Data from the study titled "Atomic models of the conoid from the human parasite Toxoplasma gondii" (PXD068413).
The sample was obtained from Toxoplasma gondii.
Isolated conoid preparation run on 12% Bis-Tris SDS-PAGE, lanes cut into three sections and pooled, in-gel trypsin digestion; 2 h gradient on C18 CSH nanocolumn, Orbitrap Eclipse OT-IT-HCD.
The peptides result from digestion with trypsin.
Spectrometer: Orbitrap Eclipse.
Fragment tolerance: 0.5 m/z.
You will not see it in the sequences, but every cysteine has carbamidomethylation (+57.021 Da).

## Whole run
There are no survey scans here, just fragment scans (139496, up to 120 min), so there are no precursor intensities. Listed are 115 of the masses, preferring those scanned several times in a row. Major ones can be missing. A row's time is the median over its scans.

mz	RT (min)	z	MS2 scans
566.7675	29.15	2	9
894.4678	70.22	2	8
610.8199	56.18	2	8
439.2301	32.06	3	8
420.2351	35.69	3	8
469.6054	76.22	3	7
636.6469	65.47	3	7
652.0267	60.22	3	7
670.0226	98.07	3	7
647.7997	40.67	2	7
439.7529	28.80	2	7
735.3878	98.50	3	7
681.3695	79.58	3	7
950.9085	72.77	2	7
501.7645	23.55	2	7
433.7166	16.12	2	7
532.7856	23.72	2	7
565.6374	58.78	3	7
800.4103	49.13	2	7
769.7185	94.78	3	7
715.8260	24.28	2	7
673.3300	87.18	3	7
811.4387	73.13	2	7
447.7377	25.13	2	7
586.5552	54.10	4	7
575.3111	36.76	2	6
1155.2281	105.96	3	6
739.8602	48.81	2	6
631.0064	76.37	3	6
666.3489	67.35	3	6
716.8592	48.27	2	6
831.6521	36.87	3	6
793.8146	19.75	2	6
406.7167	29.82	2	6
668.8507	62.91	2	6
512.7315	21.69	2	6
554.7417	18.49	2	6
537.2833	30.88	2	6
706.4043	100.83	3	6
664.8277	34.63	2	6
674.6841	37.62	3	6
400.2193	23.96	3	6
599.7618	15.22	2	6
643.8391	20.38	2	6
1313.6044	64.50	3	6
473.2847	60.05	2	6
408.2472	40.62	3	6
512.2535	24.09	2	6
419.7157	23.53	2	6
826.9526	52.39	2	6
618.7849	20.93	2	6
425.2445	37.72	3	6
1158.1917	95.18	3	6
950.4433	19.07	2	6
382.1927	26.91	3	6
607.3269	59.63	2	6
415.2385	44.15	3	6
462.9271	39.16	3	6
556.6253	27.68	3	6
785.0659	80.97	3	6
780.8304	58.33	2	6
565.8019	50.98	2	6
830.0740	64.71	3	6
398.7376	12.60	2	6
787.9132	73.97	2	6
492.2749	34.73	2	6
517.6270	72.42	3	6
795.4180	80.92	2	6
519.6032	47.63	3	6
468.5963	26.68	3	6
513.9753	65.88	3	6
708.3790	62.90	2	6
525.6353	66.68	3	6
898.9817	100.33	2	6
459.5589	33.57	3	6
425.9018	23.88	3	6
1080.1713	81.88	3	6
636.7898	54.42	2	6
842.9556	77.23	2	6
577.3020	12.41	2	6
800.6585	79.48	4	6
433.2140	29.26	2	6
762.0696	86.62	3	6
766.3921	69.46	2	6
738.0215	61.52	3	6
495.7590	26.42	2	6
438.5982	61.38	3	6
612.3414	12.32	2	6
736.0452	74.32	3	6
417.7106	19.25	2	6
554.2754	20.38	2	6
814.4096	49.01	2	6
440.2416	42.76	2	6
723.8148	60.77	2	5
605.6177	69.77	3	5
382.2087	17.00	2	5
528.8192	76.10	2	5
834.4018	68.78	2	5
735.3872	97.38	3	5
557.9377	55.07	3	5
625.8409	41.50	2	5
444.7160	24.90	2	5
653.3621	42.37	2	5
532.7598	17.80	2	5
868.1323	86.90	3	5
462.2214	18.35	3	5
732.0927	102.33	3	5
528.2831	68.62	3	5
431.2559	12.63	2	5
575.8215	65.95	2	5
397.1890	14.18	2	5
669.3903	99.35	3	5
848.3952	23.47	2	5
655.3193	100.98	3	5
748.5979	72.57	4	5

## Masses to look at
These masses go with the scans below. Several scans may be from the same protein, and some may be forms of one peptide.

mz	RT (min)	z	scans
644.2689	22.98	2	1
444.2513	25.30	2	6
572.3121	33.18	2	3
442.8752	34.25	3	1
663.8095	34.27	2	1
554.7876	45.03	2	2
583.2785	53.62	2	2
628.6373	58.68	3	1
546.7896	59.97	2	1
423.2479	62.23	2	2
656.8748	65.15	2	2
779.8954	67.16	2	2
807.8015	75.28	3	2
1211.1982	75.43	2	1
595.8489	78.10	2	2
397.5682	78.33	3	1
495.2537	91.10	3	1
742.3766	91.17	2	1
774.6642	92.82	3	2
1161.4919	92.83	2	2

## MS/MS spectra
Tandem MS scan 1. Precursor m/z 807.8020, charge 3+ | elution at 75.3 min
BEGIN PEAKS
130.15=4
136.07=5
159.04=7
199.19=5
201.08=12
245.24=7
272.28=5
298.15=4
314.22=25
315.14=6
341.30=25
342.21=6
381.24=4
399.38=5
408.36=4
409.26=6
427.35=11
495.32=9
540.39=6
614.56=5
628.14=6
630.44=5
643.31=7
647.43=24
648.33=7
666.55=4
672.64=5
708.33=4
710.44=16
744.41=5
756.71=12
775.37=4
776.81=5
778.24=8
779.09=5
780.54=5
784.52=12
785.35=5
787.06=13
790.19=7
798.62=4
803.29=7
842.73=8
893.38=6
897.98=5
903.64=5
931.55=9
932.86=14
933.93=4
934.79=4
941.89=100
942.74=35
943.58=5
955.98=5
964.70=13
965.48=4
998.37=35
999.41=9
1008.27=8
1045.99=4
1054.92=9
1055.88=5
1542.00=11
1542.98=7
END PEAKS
Fragment assignments: y3 +PPK at 341.30, y14++ at 756.71, y16++ +AT at 842.73, y18++ +PT at 941.89, y19++ +L at 998.37, y20++ +I at 1054.92, b2 +EA at 201.08, b3 +L at 314.22, b4 +I at 427.35, b5 +L at 540.39, b15++ at 784.52, y1-NH3 at 130.15, y18-H2O++ at 932.86, b4-H2O at 409.26, a7 at 710.44
First choice: EALILPTATPPRPIPSLGQQPPK
Estimated probability: 0.99
Also possible: none close
Source protein: Uncharacterized protein (TGME49_209490, S8F8V2)

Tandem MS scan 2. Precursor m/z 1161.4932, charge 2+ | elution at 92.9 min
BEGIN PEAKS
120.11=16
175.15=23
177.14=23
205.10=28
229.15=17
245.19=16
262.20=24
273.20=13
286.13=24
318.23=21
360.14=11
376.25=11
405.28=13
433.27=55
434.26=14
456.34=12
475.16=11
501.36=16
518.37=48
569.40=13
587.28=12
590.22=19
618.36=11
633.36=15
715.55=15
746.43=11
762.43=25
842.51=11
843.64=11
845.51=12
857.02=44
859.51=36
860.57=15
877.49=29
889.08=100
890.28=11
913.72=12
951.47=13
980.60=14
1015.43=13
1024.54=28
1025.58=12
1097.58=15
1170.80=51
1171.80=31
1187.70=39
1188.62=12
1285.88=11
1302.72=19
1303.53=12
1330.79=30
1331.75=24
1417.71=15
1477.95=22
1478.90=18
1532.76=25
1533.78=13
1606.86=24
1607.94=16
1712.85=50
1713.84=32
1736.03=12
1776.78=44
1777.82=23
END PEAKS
Fragment assignments: y1 +R at 175.15, y4 +TLE at 518.37, y5 +D at 633.36, y6 +E at 762.43, y7 +D at 877.49, y8 +F at 1024.54, y9 +Y at 1187.70, y10 +D at 1302.72, y11 +D at 1417.71, y12 +D at 1532.76, y14 +PM[Oxidation] at 1776.78, y14++ at 889.08, b2 +GF at 205.10, b3 +I at 318.23, b4 +D at 433.27, y2-H2O at 286.13, y4-NH3 at 501.36, a2 at 177.14, a4 at 405.28, imm F at 120.11, b4 M+1 at 434.26, y8 M+1 at 1025.58, y9 M+1 at 1188.62, y10 M+1 at 1303.53, y12 M+1 at 1533.78, y14 M+1 at 1777.82
First choice: GFIDLPM[Oxidation]DDDYFDEDTLER
Estimated probability: 0.99
Also possible: none close
Source protein: Uncharacterized protein (TGME49_209490, S8F8V2)

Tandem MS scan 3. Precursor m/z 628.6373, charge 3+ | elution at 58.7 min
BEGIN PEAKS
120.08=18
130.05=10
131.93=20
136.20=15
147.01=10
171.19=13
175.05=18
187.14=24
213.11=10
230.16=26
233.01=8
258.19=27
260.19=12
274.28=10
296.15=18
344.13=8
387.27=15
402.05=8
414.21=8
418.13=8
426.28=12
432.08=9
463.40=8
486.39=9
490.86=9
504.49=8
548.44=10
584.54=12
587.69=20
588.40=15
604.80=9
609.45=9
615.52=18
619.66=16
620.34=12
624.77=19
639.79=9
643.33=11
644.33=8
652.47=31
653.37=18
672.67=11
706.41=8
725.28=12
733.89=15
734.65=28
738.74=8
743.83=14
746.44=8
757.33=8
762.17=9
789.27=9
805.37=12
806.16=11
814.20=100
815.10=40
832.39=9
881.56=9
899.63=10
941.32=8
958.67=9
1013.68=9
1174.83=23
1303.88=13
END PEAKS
Fragment assignments: y1 +R at 175.05, y2 +V at 274.28, y3 +I at 387.27, y5 +LD at 615.52, y6 +K at 743.83, y8 +SQ at 958.67, y10 +SE at 1174.83, y11 +E at 1303.88, y11++ at 652.47, y12++ +Y at 733.89, y13++ +C at 814.20, b2 +AW at 258.19, b3 +C at 418.13, b8 at 1013.68, a2 at 230.16, imm Y at 136.20
First choice: AWCYESESQKLDIVR
Estimated probability: 0.99
Also possible: none close
Source protein: Uncharacterized protein (TGME49_209490, S8F8V2)

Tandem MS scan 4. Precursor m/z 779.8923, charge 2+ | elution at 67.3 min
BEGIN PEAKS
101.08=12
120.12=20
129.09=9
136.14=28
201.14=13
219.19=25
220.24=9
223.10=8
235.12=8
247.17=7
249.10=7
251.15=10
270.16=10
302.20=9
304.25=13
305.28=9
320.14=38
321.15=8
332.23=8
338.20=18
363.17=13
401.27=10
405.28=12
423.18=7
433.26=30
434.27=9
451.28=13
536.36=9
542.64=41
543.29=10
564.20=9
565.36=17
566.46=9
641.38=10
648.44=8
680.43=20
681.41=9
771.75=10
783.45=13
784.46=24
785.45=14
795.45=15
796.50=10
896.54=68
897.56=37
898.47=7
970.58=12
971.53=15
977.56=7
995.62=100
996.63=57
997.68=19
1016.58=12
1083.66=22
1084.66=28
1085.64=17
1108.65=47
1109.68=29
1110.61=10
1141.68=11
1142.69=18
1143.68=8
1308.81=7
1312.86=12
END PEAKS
Fragment assignments: y4 at 565.36, y5 +D at 680.43, y6 +D at 795.45, y7 +T at 896.54, y8 +V at 995.62, y9 +I at 1108.65, y11 +SL at 1308.81, b2 +YS at 251.15, y8-H2O at 977.56, a2 at 223.10, a4 at 423.18, a5 at 536.36, b3-H2O or y2-H2O at 320.14, b3 or y2 at 338.20, b4-H2O or y3-H2O at 433.26, b4 or y3 at 451.28, y5 M+1 at 681.41, y6 M+1 at 796.50, y7 M+1 at 897.56, y8 M+1 at 996.63, y9 M+1 at 1109.68
First choice: YSSLIVTDDNLYR
Estimated probability: 0.99
Also possible: none close
Source protein: Uncharacterized protein (TGME49_209490, S8F8V2)

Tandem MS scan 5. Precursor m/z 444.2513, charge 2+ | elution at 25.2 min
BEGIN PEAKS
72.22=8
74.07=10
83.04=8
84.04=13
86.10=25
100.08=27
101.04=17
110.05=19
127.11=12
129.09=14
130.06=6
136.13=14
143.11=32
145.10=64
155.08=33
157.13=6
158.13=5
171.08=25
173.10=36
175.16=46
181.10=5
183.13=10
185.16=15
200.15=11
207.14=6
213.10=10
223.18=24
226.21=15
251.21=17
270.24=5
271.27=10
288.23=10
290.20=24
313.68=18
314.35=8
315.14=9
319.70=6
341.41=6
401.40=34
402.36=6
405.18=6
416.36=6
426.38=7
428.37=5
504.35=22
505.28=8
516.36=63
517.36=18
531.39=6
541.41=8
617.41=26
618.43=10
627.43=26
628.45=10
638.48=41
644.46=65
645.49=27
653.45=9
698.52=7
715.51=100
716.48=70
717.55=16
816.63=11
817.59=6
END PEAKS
Fragment assignments: y1 +R at 175.16, y2 +I at 288.23, y3 +L at 401.40, y4 +D at 516.36, y5 +Q at 644.46, y6 +A at 715.51, y7 +T at 816.63, b2 +AT at 173.10, y1-H2O at 157.13, y2-H2O at 270.24, y2-NH3 at 271.27, y5-NH3 at 627.43, y6-NH3 at 698.52, b2-H2O at 155.08, b3-H2O at 226.21, a2 at 145.10, imm L/I at 86.10, y3 M+1 at 402.36, y4 M+1 at 517.36, y5-NH3 M+1 at 628.45, y5 M+1 at 645.49, y7 M+1 at 817.59
First choice: ATAQDLIR
Estimated probability: 0.99
Also possible: none close
Source protein: Uncharacterized protein (TGME49_209490, S8F8V2)

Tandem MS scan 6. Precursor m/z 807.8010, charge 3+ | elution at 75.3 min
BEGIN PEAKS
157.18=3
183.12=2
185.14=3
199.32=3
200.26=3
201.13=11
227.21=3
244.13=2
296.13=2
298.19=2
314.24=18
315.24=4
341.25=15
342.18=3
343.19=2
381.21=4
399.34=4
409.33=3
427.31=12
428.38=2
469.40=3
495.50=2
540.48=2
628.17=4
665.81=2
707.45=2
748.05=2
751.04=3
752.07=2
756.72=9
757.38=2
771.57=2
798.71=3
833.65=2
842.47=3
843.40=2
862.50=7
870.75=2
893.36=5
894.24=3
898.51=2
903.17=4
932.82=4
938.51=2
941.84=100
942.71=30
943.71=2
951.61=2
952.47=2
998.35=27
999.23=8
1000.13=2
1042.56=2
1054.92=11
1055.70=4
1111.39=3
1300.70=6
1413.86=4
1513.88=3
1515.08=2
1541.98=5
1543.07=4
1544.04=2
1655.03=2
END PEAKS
The same precursor as scan 1 and at about the same time. Recurring here: that scan's b4, b5, y3, y14++, y16++, y18++, y19++ and y20++.
Fragment assignments: y2 +PK at 244.13, y3 +P at 341.25, y4 +Q at 469.40, y9 at 951.61, y14++ at 756.72, y16++ +AT at 842.47, y18++ +PT at 941.84, y18+++ at 628.17, y19++ +L at 998.35, y20++ +I at 1054.92, y21++ +L at 1111.39, b2 +EA at 201.13, b3 +L at 314.24, b4 +I at 427.31, b5 +L at 540.48, b16 at 1655.03, y2-NH3 at 227.21, b3-H2O at 296.13, b4-H2O at 409.33, a4 at 399.34, b4 M+1 at 428.38
First choice: EALILPTATPPRPIPSLGQQPPK
Estimated probability: 0.99
Also possible: none close
Source protein: Uncharacterized protein (TGME49_209490, S8F8V2)

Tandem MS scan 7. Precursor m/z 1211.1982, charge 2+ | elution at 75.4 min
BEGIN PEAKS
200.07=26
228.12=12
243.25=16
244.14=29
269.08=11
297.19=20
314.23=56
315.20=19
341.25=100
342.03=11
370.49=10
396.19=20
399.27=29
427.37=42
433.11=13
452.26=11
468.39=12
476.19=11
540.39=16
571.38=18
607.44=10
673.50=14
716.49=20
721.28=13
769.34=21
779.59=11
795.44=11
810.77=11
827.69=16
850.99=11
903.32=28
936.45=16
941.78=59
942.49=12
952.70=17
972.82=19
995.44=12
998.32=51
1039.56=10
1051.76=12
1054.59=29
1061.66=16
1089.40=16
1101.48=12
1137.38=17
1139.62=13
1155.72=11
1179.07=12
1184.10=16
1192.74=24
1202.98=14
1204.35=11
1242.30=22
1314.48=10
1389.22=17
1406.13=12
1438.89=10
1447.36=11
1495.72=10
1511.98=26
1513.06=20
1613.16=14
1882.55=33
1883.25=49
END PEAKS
Same neutral mass as scan 6, in a different charge state and at about the same time. Recurring here: that scan's b3, b4, b5, y2, y3, y18++, y19++ and y20++.
Fragment assignments: y2 +PK at 244.14, y3 +P at 341.25, y14 at 1511.98, y18++ at 941.78, y19++ +L at 998.32, y20++ +I at 1054.59, b3 +EAL at 314.23, b4 +I at 427.37, b5 +L at 540.39, y4-NH3 at 452.26, b3-NH3 at 297.19, a4 at 399.27, y14 M+1 at 1513.06
First choice: EALILPTATPPRPIPSLGQQPPK
Estimated probability: 0.90
Also possible: none close
Source protein: Uncharacterized protein (TGME49_209490, S8F8V2)

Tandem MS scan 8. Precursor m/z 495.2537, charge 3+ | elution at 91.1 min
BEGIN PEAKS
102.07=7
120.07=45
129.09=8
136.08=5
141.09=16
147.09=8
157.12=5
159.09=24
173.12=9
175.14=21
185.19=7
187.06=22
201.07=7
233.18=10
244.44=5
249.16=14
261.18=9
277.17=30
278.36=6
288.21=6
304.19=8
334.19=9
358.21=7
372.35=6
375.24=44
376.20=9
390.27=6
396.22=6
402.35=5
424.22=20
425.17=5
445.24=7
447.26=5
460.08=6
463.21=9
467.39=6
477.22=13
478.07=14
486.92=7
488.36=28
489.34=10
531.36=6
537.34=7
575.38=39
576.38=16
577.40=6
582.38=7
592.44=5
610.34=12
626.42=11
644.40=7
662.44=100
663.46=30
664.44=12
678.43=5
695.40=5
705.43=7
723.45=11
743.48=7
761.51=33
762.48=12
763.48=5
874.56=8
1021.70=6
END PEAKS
Fragment assignments: y1 +R at 175.14, y2 +E at 304.19, y3 +A at 375.24, y4 +L at 488.36, y5 +S at 575.38, y5++ at 288.21, y6 +S at 662.44, y7 +V at 761.51, y8 +L at 874.56, y9 +F at 1021.70, b2 +GE at 187.06, b3 +F at 334.19, b4 +E at 463.21, b5 +F at 610.34, b6 +L at 723.45, y1-H2O at 157.12, y3-NH3 at 358.21, y6-H2O at 644.40, y7-H2O at 743.48, y7-H2O++ at 372.35, b4-H2O at 445.24, a2 at 159.09, imm F at 120.07, y3 M+1 at 376.20, y4 M+1 at 489.34, y5 M+1 at 576.38, y6 M+1 at 663.46, y7 M+1 at 762.48
First choice: GEFEFLVSSLAER
Estimated probability: 0.99
Also possible: none close
Source protein: Uncharacterized protein (TGME49_209490, S8F8V2)

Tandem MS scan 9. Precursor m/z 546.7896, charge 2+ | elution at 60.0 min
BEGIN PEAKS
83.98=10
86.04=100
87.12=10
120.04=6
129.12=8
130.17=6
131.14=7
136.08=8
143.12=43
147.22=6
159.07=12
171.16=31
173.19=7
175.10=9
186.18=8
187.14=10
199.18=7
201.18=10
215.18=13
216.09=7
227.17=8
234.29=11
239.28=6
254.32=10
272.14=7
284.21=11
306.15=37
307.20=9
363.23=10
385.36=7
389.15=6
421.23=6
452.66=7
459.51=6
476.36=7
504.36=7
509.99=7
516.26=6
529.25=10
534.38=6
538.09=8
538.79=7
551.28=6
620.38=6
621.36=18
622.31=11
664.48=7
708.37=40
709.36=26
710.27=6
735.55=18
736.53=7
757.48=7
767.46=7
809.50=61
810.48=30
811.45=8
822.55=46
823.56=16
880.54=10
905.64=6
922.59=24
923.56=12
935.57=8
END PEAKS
Fragment assignments: y1 +R at 175.10, y2 +M at 306.15, y3 +D at 421.23, y4 +L at 534.38, y5 +S at 621.36, y6 +S at 708.37, y7 +T at 809.50, y8 +L at 922.59, b2 +GL at 171.16, b3 +L at 284.21, b4 +T at 385.36, y4-H2O at 516.26, a2 at 143.12, imm L/I at 86.04, y7 M+1 at 810.48, y8 M+1 at 923.56
First choice: GLLTSSLDMR
Estimated probability: 0.99
Also possible: none close
Source protein: Uncharacterized protein (TGME49_209490, S8F8V2)

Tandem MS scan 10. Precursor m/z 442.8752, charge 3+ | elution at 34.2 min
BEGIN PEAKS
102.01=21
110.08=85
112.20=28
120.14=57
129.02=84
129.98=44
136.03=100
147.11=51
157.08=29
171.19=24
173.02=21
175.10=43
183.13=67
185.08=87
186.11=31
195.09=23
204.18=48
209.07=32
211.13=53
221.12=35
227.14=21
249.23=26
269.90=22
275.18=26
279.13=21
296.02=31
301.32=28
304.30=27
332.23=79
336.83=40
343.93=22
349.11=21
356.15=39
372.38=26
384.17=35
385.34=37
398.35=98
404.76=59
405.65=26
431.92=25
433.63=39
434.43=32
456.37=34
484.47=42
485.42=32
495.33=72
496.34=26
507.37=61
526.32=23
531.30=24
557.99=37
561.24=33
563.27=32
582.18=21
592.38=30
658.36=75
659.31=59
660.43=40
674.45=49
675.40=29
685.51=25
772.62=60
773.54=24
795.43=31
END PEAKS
Fragment assignments: y1 +K at 147.11, y2 +G at 204.18, y3 +A at 275.18, y4 +G at 332.23, y5 +Y at 495.33, y6 +Y at 658.36, y7 +H at 795.43, y7++ at 398.35, y8++ +A at 433.63, y9++ +F at 507.37, y10++ +T at 557.99, y10+++ at 372.38, b2-H2O at 195.09, a2 at 185.08, imm H at 110.08, imm F at 120.14, imm Y at 136.03, y5 M+1 at 496.34
First choice: DPTFAHYYGAGK
Estimated probability: 0.99
Also possible: none close
Source protein: Uncharacterized protein (TGME49_209490, S8F8V2)

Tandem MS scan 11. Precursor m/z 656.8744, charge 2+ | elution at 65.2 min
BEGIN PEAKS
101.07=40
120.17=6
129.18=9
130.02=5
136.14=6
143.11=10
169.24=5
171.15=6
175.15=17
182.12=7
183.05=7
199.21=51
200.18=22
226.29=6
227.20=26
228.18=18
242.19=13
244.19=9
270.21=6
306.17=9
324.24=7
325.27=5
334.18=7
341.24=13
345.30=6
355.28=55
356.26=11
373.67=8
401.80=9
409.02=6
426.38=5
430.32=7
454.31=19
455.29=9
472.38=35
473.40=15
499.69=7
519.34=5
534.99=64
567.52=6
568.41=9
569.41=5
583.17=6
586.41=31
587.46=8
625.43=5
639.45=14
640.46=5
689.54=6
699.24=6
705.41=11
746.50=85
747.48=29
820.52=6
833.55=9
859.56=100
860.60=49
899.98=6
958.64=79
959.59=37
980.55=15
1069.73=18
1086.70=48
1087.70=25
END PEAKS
Fragment assignments: y1 +R at 175.15, y4 +PSL at 472.38, y5 +N at 586.41, y6 +C at 746.50, y6++ at 373.67, y7 +L at 859.56, y7++ at 430.32, y8 +V at 958.64, y9 +Q at 1086.70, b2 +LL at 227.20, b3 +Q at 355.28, b5 +VL at 567.52, y2-H2O at 270.21, y5-H2O at 568.41, y9-H2O++ at 534.99, a2 at 199.21, a4 at 426.38, b4 or y4-H2O at 454.31, b3 M+1 at 356.26, y4 M+1 at 473.40, y5 M+1 at 587.46, y6 M+1 at 747.48, y7 M+1 at 860.60, y8 M+1 at 959.59, y9 M+1 at 1087.70
First choice: LLQVLCNPSLR
Estimated probability: 0.99
Also possible: none close
Source protein: Uncharacterized protein (TGME49_209490, S8F8V2)

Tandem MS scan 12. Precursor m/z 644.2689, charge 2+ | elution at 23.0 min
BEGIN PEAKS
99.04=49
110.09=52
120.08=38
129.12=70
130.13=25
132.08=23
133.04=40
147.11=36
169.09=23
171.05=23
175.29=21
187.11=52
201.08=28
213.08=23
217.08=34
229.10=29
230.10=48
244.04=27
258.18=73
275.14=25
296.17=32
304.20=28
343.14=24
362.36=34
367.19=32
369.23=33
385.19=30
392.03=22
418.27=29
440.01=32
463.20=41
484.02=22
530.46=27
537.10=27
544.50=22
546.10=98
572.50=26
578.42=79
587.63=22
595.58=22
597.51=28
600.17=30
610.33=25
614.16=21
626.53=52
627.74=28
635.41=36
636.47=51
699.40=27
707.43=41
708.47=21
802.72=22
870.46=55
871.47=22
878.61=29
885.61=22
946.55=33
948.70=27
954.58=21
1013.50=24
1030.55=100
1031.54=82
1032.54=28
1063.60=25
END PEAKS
Relative to scan 3, the neutral mass is about 596.37 Da lighter. Shared peaks include that scan's b2, b3 and b8. Shifted by that mass: that scan's y6 to 147.11 (y1 here), y8 to 362.36 (y3 here), y10 to 578.42 (y5 here), y11 to 707.43 (y6 here).
Fragment assignments: y1 +K at 147.11, y2 +Q at 275.14, y3 +S at 362.36, y5 +SE at 578.42, y6 +E at 707.43, y7 +Y at 870.46, y8 +C at 1030.55, b2 +AW at 258.18, b3 +C at 418.27, b8 at 1013.50, y1-H2O at 129.12, a2 at 230.10, prec-H2O++ at 635.41, y6 M+1 at 708.47, y7 M+1 at 871.47, y8 M+1 at 1031.54
First choice: AWCYESESQK
Estimated probability: 0.99
Also possible: none close
Source protein: Uncharacterized protein (TGME49_209490, S8F8V2)

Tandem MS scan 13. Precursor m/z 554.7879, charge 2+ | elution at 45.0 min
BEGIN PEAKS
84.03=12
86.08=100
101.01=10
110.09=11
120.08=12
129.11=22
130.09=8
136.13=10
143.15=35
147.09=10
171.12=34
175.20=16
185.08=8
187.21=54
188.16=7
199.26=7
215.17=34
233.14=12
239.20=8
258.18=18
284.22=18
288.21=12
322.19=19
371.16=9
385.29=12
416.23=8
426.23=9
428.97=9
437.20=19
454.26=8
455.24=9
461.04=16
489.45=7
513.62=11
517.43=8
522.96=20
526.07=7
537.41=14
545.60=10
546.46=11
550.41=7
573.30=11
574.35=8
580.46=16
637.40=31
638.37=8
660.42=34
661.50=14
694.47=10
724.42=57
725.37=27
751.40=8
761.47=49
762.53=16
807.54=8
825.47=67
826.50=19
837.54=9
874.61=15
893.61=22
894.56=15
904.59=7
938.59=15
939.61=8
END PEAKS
Compared with scan 9, the neutral mass is about 16.00 Da heavier. Shared peaks include scan 9's b2, b3, b4 and y1. Moved by the same mass: that scan's y2 to 322.19, y3 to 437.20, y4 to 550.41, y5 to 637.40, y6 to 724.42.
Fragment assignments: y1 +R at 175.20, y2 +M[Oxidation] at 322.19, y3 +D at 437.20, y4 +L at 550.41, y5 +S at 637.40, y6 +S at 724.42, y7 +T at 825.47, y8 +L at 938.59, b2 +GL at 171.12, b3 +L at 284.22, b4 +T at 385.29, y7-H2O at 807.54, y9-H2O++ at 517.43, b5-H2O at 454.26, a2 at 143.15, imm L/I at 86.08, y5 M+1 at 638.37, y6 M+1 at 725.37, y7 M+1 at 826.50, y8 M+1 at 939.61
First choice: GLLTSSLDM[Oxidation]R
Estimated probability: 0.99
Also possible: none close
Source protein: Uncharacterized protein (TGME49_209490, S8F8V2)

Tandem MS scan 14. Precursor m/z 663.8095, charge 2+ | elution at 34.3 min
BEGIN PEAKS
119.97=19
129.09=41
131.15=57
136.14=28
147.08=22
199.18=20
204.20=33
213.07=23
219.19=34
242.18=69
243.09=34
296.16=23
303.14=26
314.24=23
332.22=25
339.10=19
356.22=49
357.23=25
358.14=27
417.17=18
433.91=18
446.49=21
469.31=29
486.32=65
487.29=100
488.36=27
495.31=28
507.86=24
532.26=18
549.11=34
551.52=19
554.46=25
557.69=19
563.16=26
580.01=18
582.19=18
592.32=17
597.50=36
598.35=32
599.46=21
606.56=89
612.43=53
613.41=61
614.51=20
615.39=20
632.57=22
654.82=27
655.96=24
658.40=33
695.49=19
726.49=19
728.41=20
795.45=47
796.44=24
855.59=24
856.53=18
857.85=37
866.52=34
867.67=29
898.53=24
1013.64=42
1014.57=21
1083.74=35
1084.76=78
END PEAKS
Same neutral mass as scan 10, at another charge and at about the same time. Recurring here: that scan's y1, y2, y4, y5, y6, y7 and y8++.
Fragment assignments: y1 +K at 147.08, y2 +G at 204.20, y4 +GA at 332.22, y5 +Y at 495.31, y6 +Y at 658.40, y7 +H at 795.45, y8 +A at 866.52, y8++ at 433.91, y9 +F at 1013.64, y11++ +PT at 606.56, b2 +DP at 213.07, b3 +T at 314.24, b5 +FA at 532.26, y1-H2O at 129.09, b3-H2O at 296.16, prec-H2O++ at 654.82, imm Y at 136.14, y7 M+1 at 796.44, y9 M+1 at 1014.57
First choice: DPTFAHYYGAGK
Estimated probability: 0.99
Also possible: none close
Source protein: Uncharacterized protein (TGME49_209490, S8F8V2)

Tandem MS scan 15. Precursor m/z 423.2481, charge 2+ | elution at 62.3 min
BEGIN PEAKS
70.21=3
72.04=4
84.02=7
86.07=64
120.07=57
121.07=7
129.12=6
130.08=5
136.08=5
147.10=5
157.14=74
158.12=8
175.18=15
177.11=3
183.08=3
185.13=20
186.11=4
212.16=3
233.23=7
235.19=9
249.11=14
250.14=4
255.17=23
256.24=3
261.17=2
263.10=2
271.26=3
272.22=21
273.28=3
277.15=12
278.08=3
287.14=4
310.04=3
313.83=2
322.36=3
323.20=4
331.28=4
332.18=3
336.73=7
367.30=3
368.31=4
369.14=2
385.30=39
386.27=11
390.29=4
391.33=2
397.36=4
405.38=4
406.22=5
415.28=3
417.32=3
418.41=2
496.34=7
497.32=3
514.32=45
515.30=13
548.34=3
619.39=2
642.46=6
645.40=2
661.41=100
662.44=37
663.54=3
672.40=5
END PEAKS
Fragment assignments: y1 +R at 175.18, y2 +P at 272.22, y3 +L at 385.30, y4 +E at 514.32, y5 +F at 661.41, b2 +AL at 185.13, y2-NH3 at 255.17, y3-H2O at 367.30, y3-NH3 at 368.31, y4-H2O at 496.34, a2 at 157.14, imm L/I at 86.07, imm F at 120.07, y3 M+1 at 386.27, y4 M+1 at 515.30, y5 M+1 at 662.44
First choice: ALFELPR
Estimated probability: 0.98
Also possible: none close
Source protein: Uncharacterized protein (TGME49_209490, S8F8V2)

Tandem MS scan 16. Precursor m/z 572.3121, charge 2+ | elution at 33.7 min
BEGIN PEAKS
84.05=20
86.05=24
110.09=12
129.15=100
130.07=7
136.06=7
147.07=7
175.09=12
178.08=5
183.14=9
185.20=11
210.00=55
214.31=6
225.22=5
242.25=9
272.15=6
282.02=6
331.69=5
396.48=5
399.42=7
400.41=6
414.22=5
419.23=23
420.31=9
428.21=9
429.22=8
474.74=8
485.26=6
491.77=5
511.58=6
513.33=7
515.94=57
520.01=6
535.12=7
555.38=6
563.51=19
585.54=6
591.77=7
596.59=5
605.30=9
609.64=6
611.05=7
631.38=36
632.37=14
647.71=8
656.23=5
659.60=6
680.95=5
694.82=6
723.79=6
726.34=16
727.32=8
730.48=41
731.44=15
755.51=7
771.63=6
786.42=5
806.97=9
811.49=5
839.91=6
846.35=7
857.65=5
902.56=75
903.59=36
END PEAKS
Fragment assignments: y1 +R at 175.09, y2 +P at 272.15, y3 +F at 419.23, y5 +PD at 631.38, y6 +V at 730.48, y8 +GD at 902.56, y9++ +K at 515.94, b2 +IK at 242.25, b5 +GDV at 513.33, b2-NH3 at 225.22, a2 at 214.31, prec-H2O++ at 563.51, y5 M+1 at 632.37, y6 M+1 at 731.44, y8 M+1 at 903.59
First choice: IKGDVPDFPR
Estimated probability: 0.99
Also possible: none close
Source protein: Uncharacterized protein (TGME49_209490, S8F8V2)

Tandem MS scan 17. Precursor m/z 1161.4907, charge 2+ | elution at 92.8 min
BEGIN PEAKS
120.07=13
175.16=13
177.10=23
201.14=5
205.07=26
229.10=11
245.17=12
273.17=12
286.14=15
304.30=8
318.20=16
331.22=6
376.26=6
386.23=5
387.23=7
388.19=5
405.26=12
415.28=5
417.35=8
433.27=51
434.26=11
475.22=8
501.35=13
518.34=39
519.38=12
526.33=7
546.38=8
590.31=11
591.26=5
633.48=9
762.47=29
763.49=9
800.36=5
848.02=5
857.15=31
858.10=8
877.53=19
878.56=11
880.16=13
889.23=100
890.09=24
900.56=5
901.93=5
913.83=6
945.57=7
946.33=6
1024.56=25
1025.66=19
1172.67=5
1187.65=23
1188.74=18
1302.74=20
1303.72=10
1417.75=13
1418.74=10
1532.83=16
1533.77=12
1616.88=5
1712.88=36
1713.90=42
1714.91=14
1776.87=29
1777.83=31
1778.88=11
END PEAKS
Same precursor as scan 2 and at about the same time. The peaks in common include that scan's y7, y8, y9, y10, y11, y12, y14 and y14++.
Fragment assignments: y1 +R at 175.16, y2 +E at 304.30, y3 +L at 417.35, y4 +T at 518.34, y5 +D at 633.48, y6 +E at 762.47, y7 +D at 877.53, y8 +F at 1024.56, y9 +Y at 1187.65, y10 +D at 1302.74, y11 +D at 1417.75, y12 +D at 1532.83, y14 +PM[Oxidation] at 1776.87, y14++ at 889.23, y15++ +L at 945.57, b2 +GF at 205.07, b3 +I at 318.20, b4 +D at 433.27, b5 +L at 546.38, y2-H2O at 286.14, y4-NH3 at 501.35, y14-H2O++ at 880.16, b4-H2O at 415.28, a2 at 177.10, a4 at 405.26, imm F at 120.07, b4 M+1 at 434.26, y4 M+1 at 519.38, y6 M+1 at 763.49, y7 M+1 at 878.56, y8 M+1 at 1025.66, y9 M+1 at 1188.74, y10 M+1 at 1303.72, y11 M+1 at 1418.74, y12 M+1 at 1533.77, y14 M+1 at 1777.83
First choice: GFIDLPM[Oxidation]DDDYFDEDTLER
Estimated probability: 0.99
Also possible: none close
Source protein: Uncharacterized protein (TGME49_209490, S8F8V2)

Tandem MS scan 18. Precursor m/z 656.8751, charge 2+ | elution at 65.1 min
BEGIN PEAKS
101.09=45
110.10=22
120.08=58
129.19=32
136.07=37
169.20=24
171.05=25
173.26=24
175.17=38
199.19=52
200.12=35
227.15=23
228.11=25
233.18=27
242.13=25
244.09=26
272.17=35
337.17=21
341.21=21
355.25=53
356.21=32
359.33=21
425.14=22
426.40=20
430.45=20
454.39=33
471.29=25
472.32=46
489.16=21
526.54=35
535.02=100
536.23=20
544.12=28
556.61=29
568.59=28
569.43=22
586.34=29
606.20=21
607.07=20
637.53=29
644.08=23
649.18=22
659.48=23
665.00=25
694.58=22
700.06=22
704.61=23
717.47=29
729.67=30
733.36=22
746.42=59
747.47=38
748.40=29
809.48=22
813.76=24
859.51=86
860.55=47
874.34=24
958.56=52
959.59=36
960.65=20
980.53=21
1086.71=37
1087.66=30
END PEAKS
Same precursor as scan 11 and at about the same time. The peaks in common include scan 11's y1, y4, y5, y6, y7, y7++, y8 and y9.
Fragment assignments: y1 +R at 175.17, y4 +PSL at 472.32, y5 +N at 586.34, y6 +C at 746.42, y7 +L at 859.51, y7++ at 430.45, y8 +V at 958.56, y9 +Q at 1086.71, y9++ at 544.12, b2 +LL at 227.15, b3 +Q at 355.25, b4 +V at 454.39, a2 at 199.19, a4 at 426.40, y7 M+1 at 860.55, y8 M+1 at 959.59, y9 M+1 at 1087.66
First choice: LLQVLCNPSLR
Estimated probability: 0.99
Also possible: none close
Source protein: Uncharacterized protein (TGME49_209490, S8F8V2)

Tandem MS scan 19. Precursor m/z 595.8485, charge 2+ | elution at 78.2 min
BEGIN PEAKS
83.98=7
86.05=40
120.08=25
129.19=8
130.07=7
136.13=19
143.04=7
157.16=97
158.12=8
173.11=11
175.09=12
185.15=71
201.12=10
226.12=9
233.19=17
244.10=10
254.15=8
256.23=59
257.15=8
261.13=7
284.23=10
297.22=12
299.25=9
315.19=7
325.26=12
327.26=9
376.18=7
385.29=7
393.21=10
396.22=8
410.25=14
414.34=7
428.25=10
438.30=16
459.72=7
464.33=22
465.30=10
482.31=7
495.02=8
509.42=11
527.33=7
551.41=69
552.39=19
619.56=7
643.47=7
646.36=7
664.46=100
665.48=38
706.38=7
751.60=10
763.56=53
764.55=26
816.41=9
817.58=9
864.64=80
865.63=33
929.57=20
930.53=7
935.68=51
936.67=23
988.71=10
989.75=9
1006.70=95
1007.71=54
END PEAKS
Fragment assignments: y1 +R at 175.09, y3 +FA at 393.21, y4 +A at 464.33, y5 +S at 551.41, y6 +L at 664.46, y7 +V at 763.56, y8 +T at 864.64, y9 +A at 935.68, y10 +A at 1006.70, b2 +AI at 185.15, b3 +A at 256.23, b4 +A at 327.26, b5 +T at 428.25, b6 +V at 527.33, y6-H2O at 646.36, y10-H2O++ at 495.02, b5-H2O at 410.25, b6-H2O at 509.42, a4 at 299.25, a2 or y1-H2O at 157.16, a11 or y10-H2O at 988.71, imm L/I at 86.05, imm F at 120.08, y5 M+1 at 552.39, y6 M+1 at 665.48, y7 M+1 at 764.55, y8 M+1 at 865.63, y9 M+1 at 936.67, y10 M+1 at 1007.71
First choice: AIAATVLSAFAR
Estimated probability: 0.99
Also possible: none close
Source protein: Uncharacterized protein (TGME49_209490, S8F8V2)

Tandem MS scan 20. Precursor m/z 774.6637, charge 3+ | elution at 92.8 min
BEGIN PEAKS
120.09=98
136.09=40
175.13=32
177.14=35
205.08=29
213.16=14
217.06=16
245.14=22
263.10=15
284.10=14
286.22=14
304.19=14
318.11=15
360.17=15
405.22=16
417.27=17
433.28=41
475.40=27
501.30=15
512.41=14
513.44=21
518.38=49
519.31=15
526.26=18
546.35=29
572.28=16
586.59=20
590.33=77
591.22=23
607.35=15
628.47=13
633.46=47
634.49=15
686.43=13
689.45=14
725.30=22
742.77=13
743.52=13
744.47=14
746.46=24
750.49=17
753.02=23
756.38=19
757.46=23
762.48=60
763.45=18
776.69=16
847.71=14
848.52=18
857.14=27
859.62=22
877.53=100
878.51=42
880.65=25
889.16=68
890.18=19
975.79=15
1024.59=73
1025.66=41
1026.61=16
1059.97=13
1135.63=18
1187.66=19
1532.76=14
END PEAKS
The same neutral mass as scan 17, in a different charge state and at about the same time. Recurring here: scan 17's y4, y5, y6, y7, y8, y9, y12 and y14++.
Fragment assignments: y1 +R at 175.13, y2 +E at 304.19, y3 +L at 417.27, y4 +T at 518.38, y5 +D at 633.46, y6 +E at 762.48, y7 +D at 877.53, y8 +F at 1024.59, y9 +Y at 1187.66, y12 +DDD at 1532.76, y14++ +PM[Oxidation] at 889.16, b2 +GF at 205.08, b3 +I at 318.11, b4 +D at 433.28, b5 +L at 546.35, b10 at 1135.63, y2-H2O at 286.22, y4-NH3 at 501.30, y6-H2O at 744.47, a2 at 177.14, a4 at 405.22, imm F at 120.09, imm Y at 136.09, y4 M+1 at 519.31, y5 M+1 at 634.49, y6 M+1 at 763.45, y7 M+1 at 878.51, y8 M+1 at 1025.66
First choice: GFIDLPM[Oxidation]DDDYFDEDTLER
Estimated probability: 0.99
Also possible: none close
Source protein: Uncharacterized protein (TGME49_209490, S8F8V2)

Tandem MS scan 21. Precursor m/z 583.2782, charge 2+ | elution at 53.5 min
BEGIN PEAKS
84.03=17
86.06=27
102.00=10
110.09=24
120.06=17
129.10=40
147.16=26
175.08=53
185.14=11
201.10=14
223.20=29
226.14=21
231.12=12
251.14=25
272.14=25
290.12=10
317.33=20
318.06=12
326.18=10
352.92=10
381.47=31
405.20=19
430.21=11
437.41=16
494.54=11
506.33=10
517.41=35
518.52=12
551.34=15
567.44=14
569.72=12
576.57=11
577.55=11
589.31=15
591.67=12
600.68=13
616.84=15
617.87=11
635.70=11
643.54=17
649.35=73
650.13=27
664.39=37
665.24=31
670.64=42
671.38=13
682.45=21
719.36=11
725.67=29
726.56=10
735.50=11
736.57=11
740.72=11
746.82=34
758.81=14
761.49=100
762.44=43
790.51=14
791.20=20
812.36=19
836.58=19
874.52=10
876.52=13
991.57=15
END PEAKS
Fragment assignments: y3 +AAR at 317.33, y5 +SL at 517.41, y6 +F at 664.39, y7 +P at 761.49, y7++ at 381.47, y8 +D at 876.52, y9 +D at 991.57, b3 +SSD at 290.12, b4 +D at 405.20, b6 +PF at 649.35, b3-H2O at 272.14, a2 at 147.16, b2 or y1 at 175.08, imm L/I at 86.06, imm F at 120.06, y5 M+1 at 518.52, y7 M+1 at 762.44
First choice: SSDDPFSLAAR
Estimated probability: 0.99
Also possible: none close
Source protein: Uncharacterized protein (TGME49_209490, S8F8V2)

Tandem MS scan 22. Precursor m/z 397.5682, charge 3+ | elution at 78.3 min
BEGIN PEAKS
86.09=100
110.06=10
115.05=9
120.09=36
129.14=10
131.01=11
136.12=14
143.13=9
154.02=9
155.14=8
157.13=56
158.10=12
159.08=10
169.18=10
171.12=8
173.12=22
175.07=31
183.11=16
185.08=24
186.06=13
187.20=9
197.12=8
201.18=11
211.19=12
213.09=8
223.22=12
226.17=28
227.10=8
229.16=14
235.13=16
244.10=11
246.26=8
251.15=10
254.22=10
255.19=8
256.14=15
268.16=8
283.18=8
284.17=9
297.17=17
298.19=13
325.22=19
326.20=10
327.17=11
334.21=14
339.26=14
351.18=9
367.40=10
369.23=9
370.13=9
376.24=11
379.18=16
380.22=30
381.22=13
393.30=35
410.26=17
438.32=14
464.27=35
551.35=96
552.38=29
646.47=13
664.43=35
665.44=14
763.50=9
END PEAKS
Same neutral mass as scan 19, at another charge and at about the same time. Shared peaks include that scan's b3, b4, y1, y3, y4, y5, y6 and y7.
Fragment assignments: y1 +R at 175.07, y2 +A at 246.26, y3 +F at 393.30, y3++ at 197.12, y4 +A at 464.27, y5 +S at 551.35, y6 +L at 664.43, y7 +V at 763.50, b2 +AI at 185.08, b3 +A at 256.14, b4 +A at 327.17, y2-NH3 at 229.16, y3-NH3 at 376.24, b5-H2O at 410.26, a2 or y1-H2O at 157.13, imm L/I at 86.09, imm F at 120.09, y5 M+1 at 552.38, y6 M+1 at 665.44
First choice: AIAATVLSAFAR
Estimated probability: 0.99
Also possible: none close
Source protein: Uncharacterized protein (TGME49_209490, S8F8V2)

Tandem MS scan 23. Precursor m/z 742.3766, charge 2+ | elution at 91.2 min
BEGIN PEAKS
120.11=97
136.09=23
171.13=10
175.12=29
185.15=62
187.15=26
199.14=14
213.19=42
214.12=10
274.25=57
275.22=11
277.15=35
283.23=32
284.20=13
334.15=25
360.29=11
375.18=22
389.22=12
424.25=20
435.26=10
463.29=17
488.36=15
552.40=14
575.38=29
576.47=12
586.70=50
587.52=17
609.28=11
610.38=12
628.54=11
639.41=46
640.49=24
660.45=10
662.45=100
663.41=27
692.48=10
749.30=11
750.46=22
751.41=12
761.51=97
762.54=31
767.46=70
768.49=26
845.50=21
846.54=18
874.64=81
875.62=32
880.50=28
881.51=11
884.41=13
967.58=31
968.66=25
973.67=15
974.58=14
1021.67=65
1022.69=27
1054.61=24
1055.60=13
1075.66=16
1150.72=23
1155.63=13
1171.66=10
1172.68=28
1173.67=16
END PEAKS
Same neutral mass as scan 8, at another charge and at about the same time. Recurring here: that scan's y1, y3, y4, y5, y6, y7, y8 and y9.
Fragment assignments: y1 +R at 175.12, y3 +AE at 375.18, y4 +L at 488.36, y5 +S at 575.38, y6 +S at 662.45, y7 +V at 761.51, y8 +L at 874.64, y9 +F at 1021.67, y10 +E at 1150.72, b2 +GE at 187.15, b3 +F at 334.15, b4 +E at 463.29, b5 +F at 610.38, a4 at 435.26, imm F at 120.11, y5 M+1 at 576.47, y6 M+1 at 663.41, y7 M+1 at 762.54, y8 M+1 at 875.62, y9 M+1 at 1022.69
First choice: GEFEFLVSSLAER
Estimated probability: 0.99
Also possible: none close
Source protein: Uncharacterized protein (TGME49_209490, S8F8V2)

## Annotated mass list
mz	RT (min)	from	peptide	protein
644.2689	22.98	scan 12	AWCYESESQK	Uncharacterized protein (S8F8V2)
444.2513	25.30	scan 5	ATAQDLIR	Uncharacterized protein (S8F8V2)
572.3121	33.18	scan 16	IKGDVPDFPR	Uncharacterized protein (S8F8V2)
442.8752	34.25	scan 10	DPTFAHYYGAGK	Uncharacterized protein (S8F8V2)
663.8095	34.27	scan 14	DPTFAHYYGAGK	Uncharacterized protein (S8F8V2)
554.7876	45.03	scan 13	GLLTSSLDM[Oxidation]R	Uncharacterized protein (S8F8V2)
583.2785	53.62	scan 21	SSDDPFSLAAR	Uncharacterized protein (S8F8V2)
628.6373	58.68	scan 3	AWCYESESQKLDIVR	Uncharacterized protein (S8F8V2)
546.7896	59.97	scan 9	GLLTSSLDMR	Uncharacterized protein (S8F8V2)
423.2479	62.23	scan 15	ALFELPR	Uncharacterized protein (S8F8V2)
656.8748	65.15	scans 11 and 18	LLQVLCNPSLR	Uncharacterized protein (S8F8V2)
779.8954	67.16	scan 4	YSSLIVTDDNLYR	Uncharacterized protein (S8F8V2)
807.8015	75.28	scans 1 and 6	EALILPTATPPRPIPSLGQQPPK	Uncharacterized protein (S8F8V2)
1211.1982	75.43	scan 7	EALILPTATPPRPIPSLGQQPPK	Uncharacterized protein (S8F8V2)
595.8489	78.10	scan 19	AIAATVLSAFAR	Uncharacterized protein (S8F8V2)
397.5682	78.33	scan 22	AIAATVLSAFAR	Uncharacterized protein (S8F8V2)
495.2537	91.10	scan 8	GEFEFLVSSLAER	Uncharacterized protein (S8F8V2)
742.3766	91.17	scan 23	GEFEFLVSSLAER	Uncharacterized protein (S8F8V2)
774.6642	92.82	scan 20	GFIDLPM[Oxidation]DDDYFDEDTLER	Uncharacterized protein (S8F8V2)
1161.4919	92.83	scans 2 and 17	GFIDLPM[Oxidation]DDDYFDEDTLER	Uncharacterized protein (S8F8V2)

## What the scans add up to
- Scans 1, 2, 3, 4, 5, 6, 7, 8, 9, 10, 11, 12, 13, 14, 15, 16, 17, 18, 19, 20, 21, 22 and 23: 14 peptides of Uncharacterized protein (TGME49_209490, S8F8V2). These scans cover residues 7-19, 27-36, 42-53, 178-200, 211-221, 271-285, 306-316, 320-329, 337-348, 353-367, 389-407 and 423-435 of its 505 residues.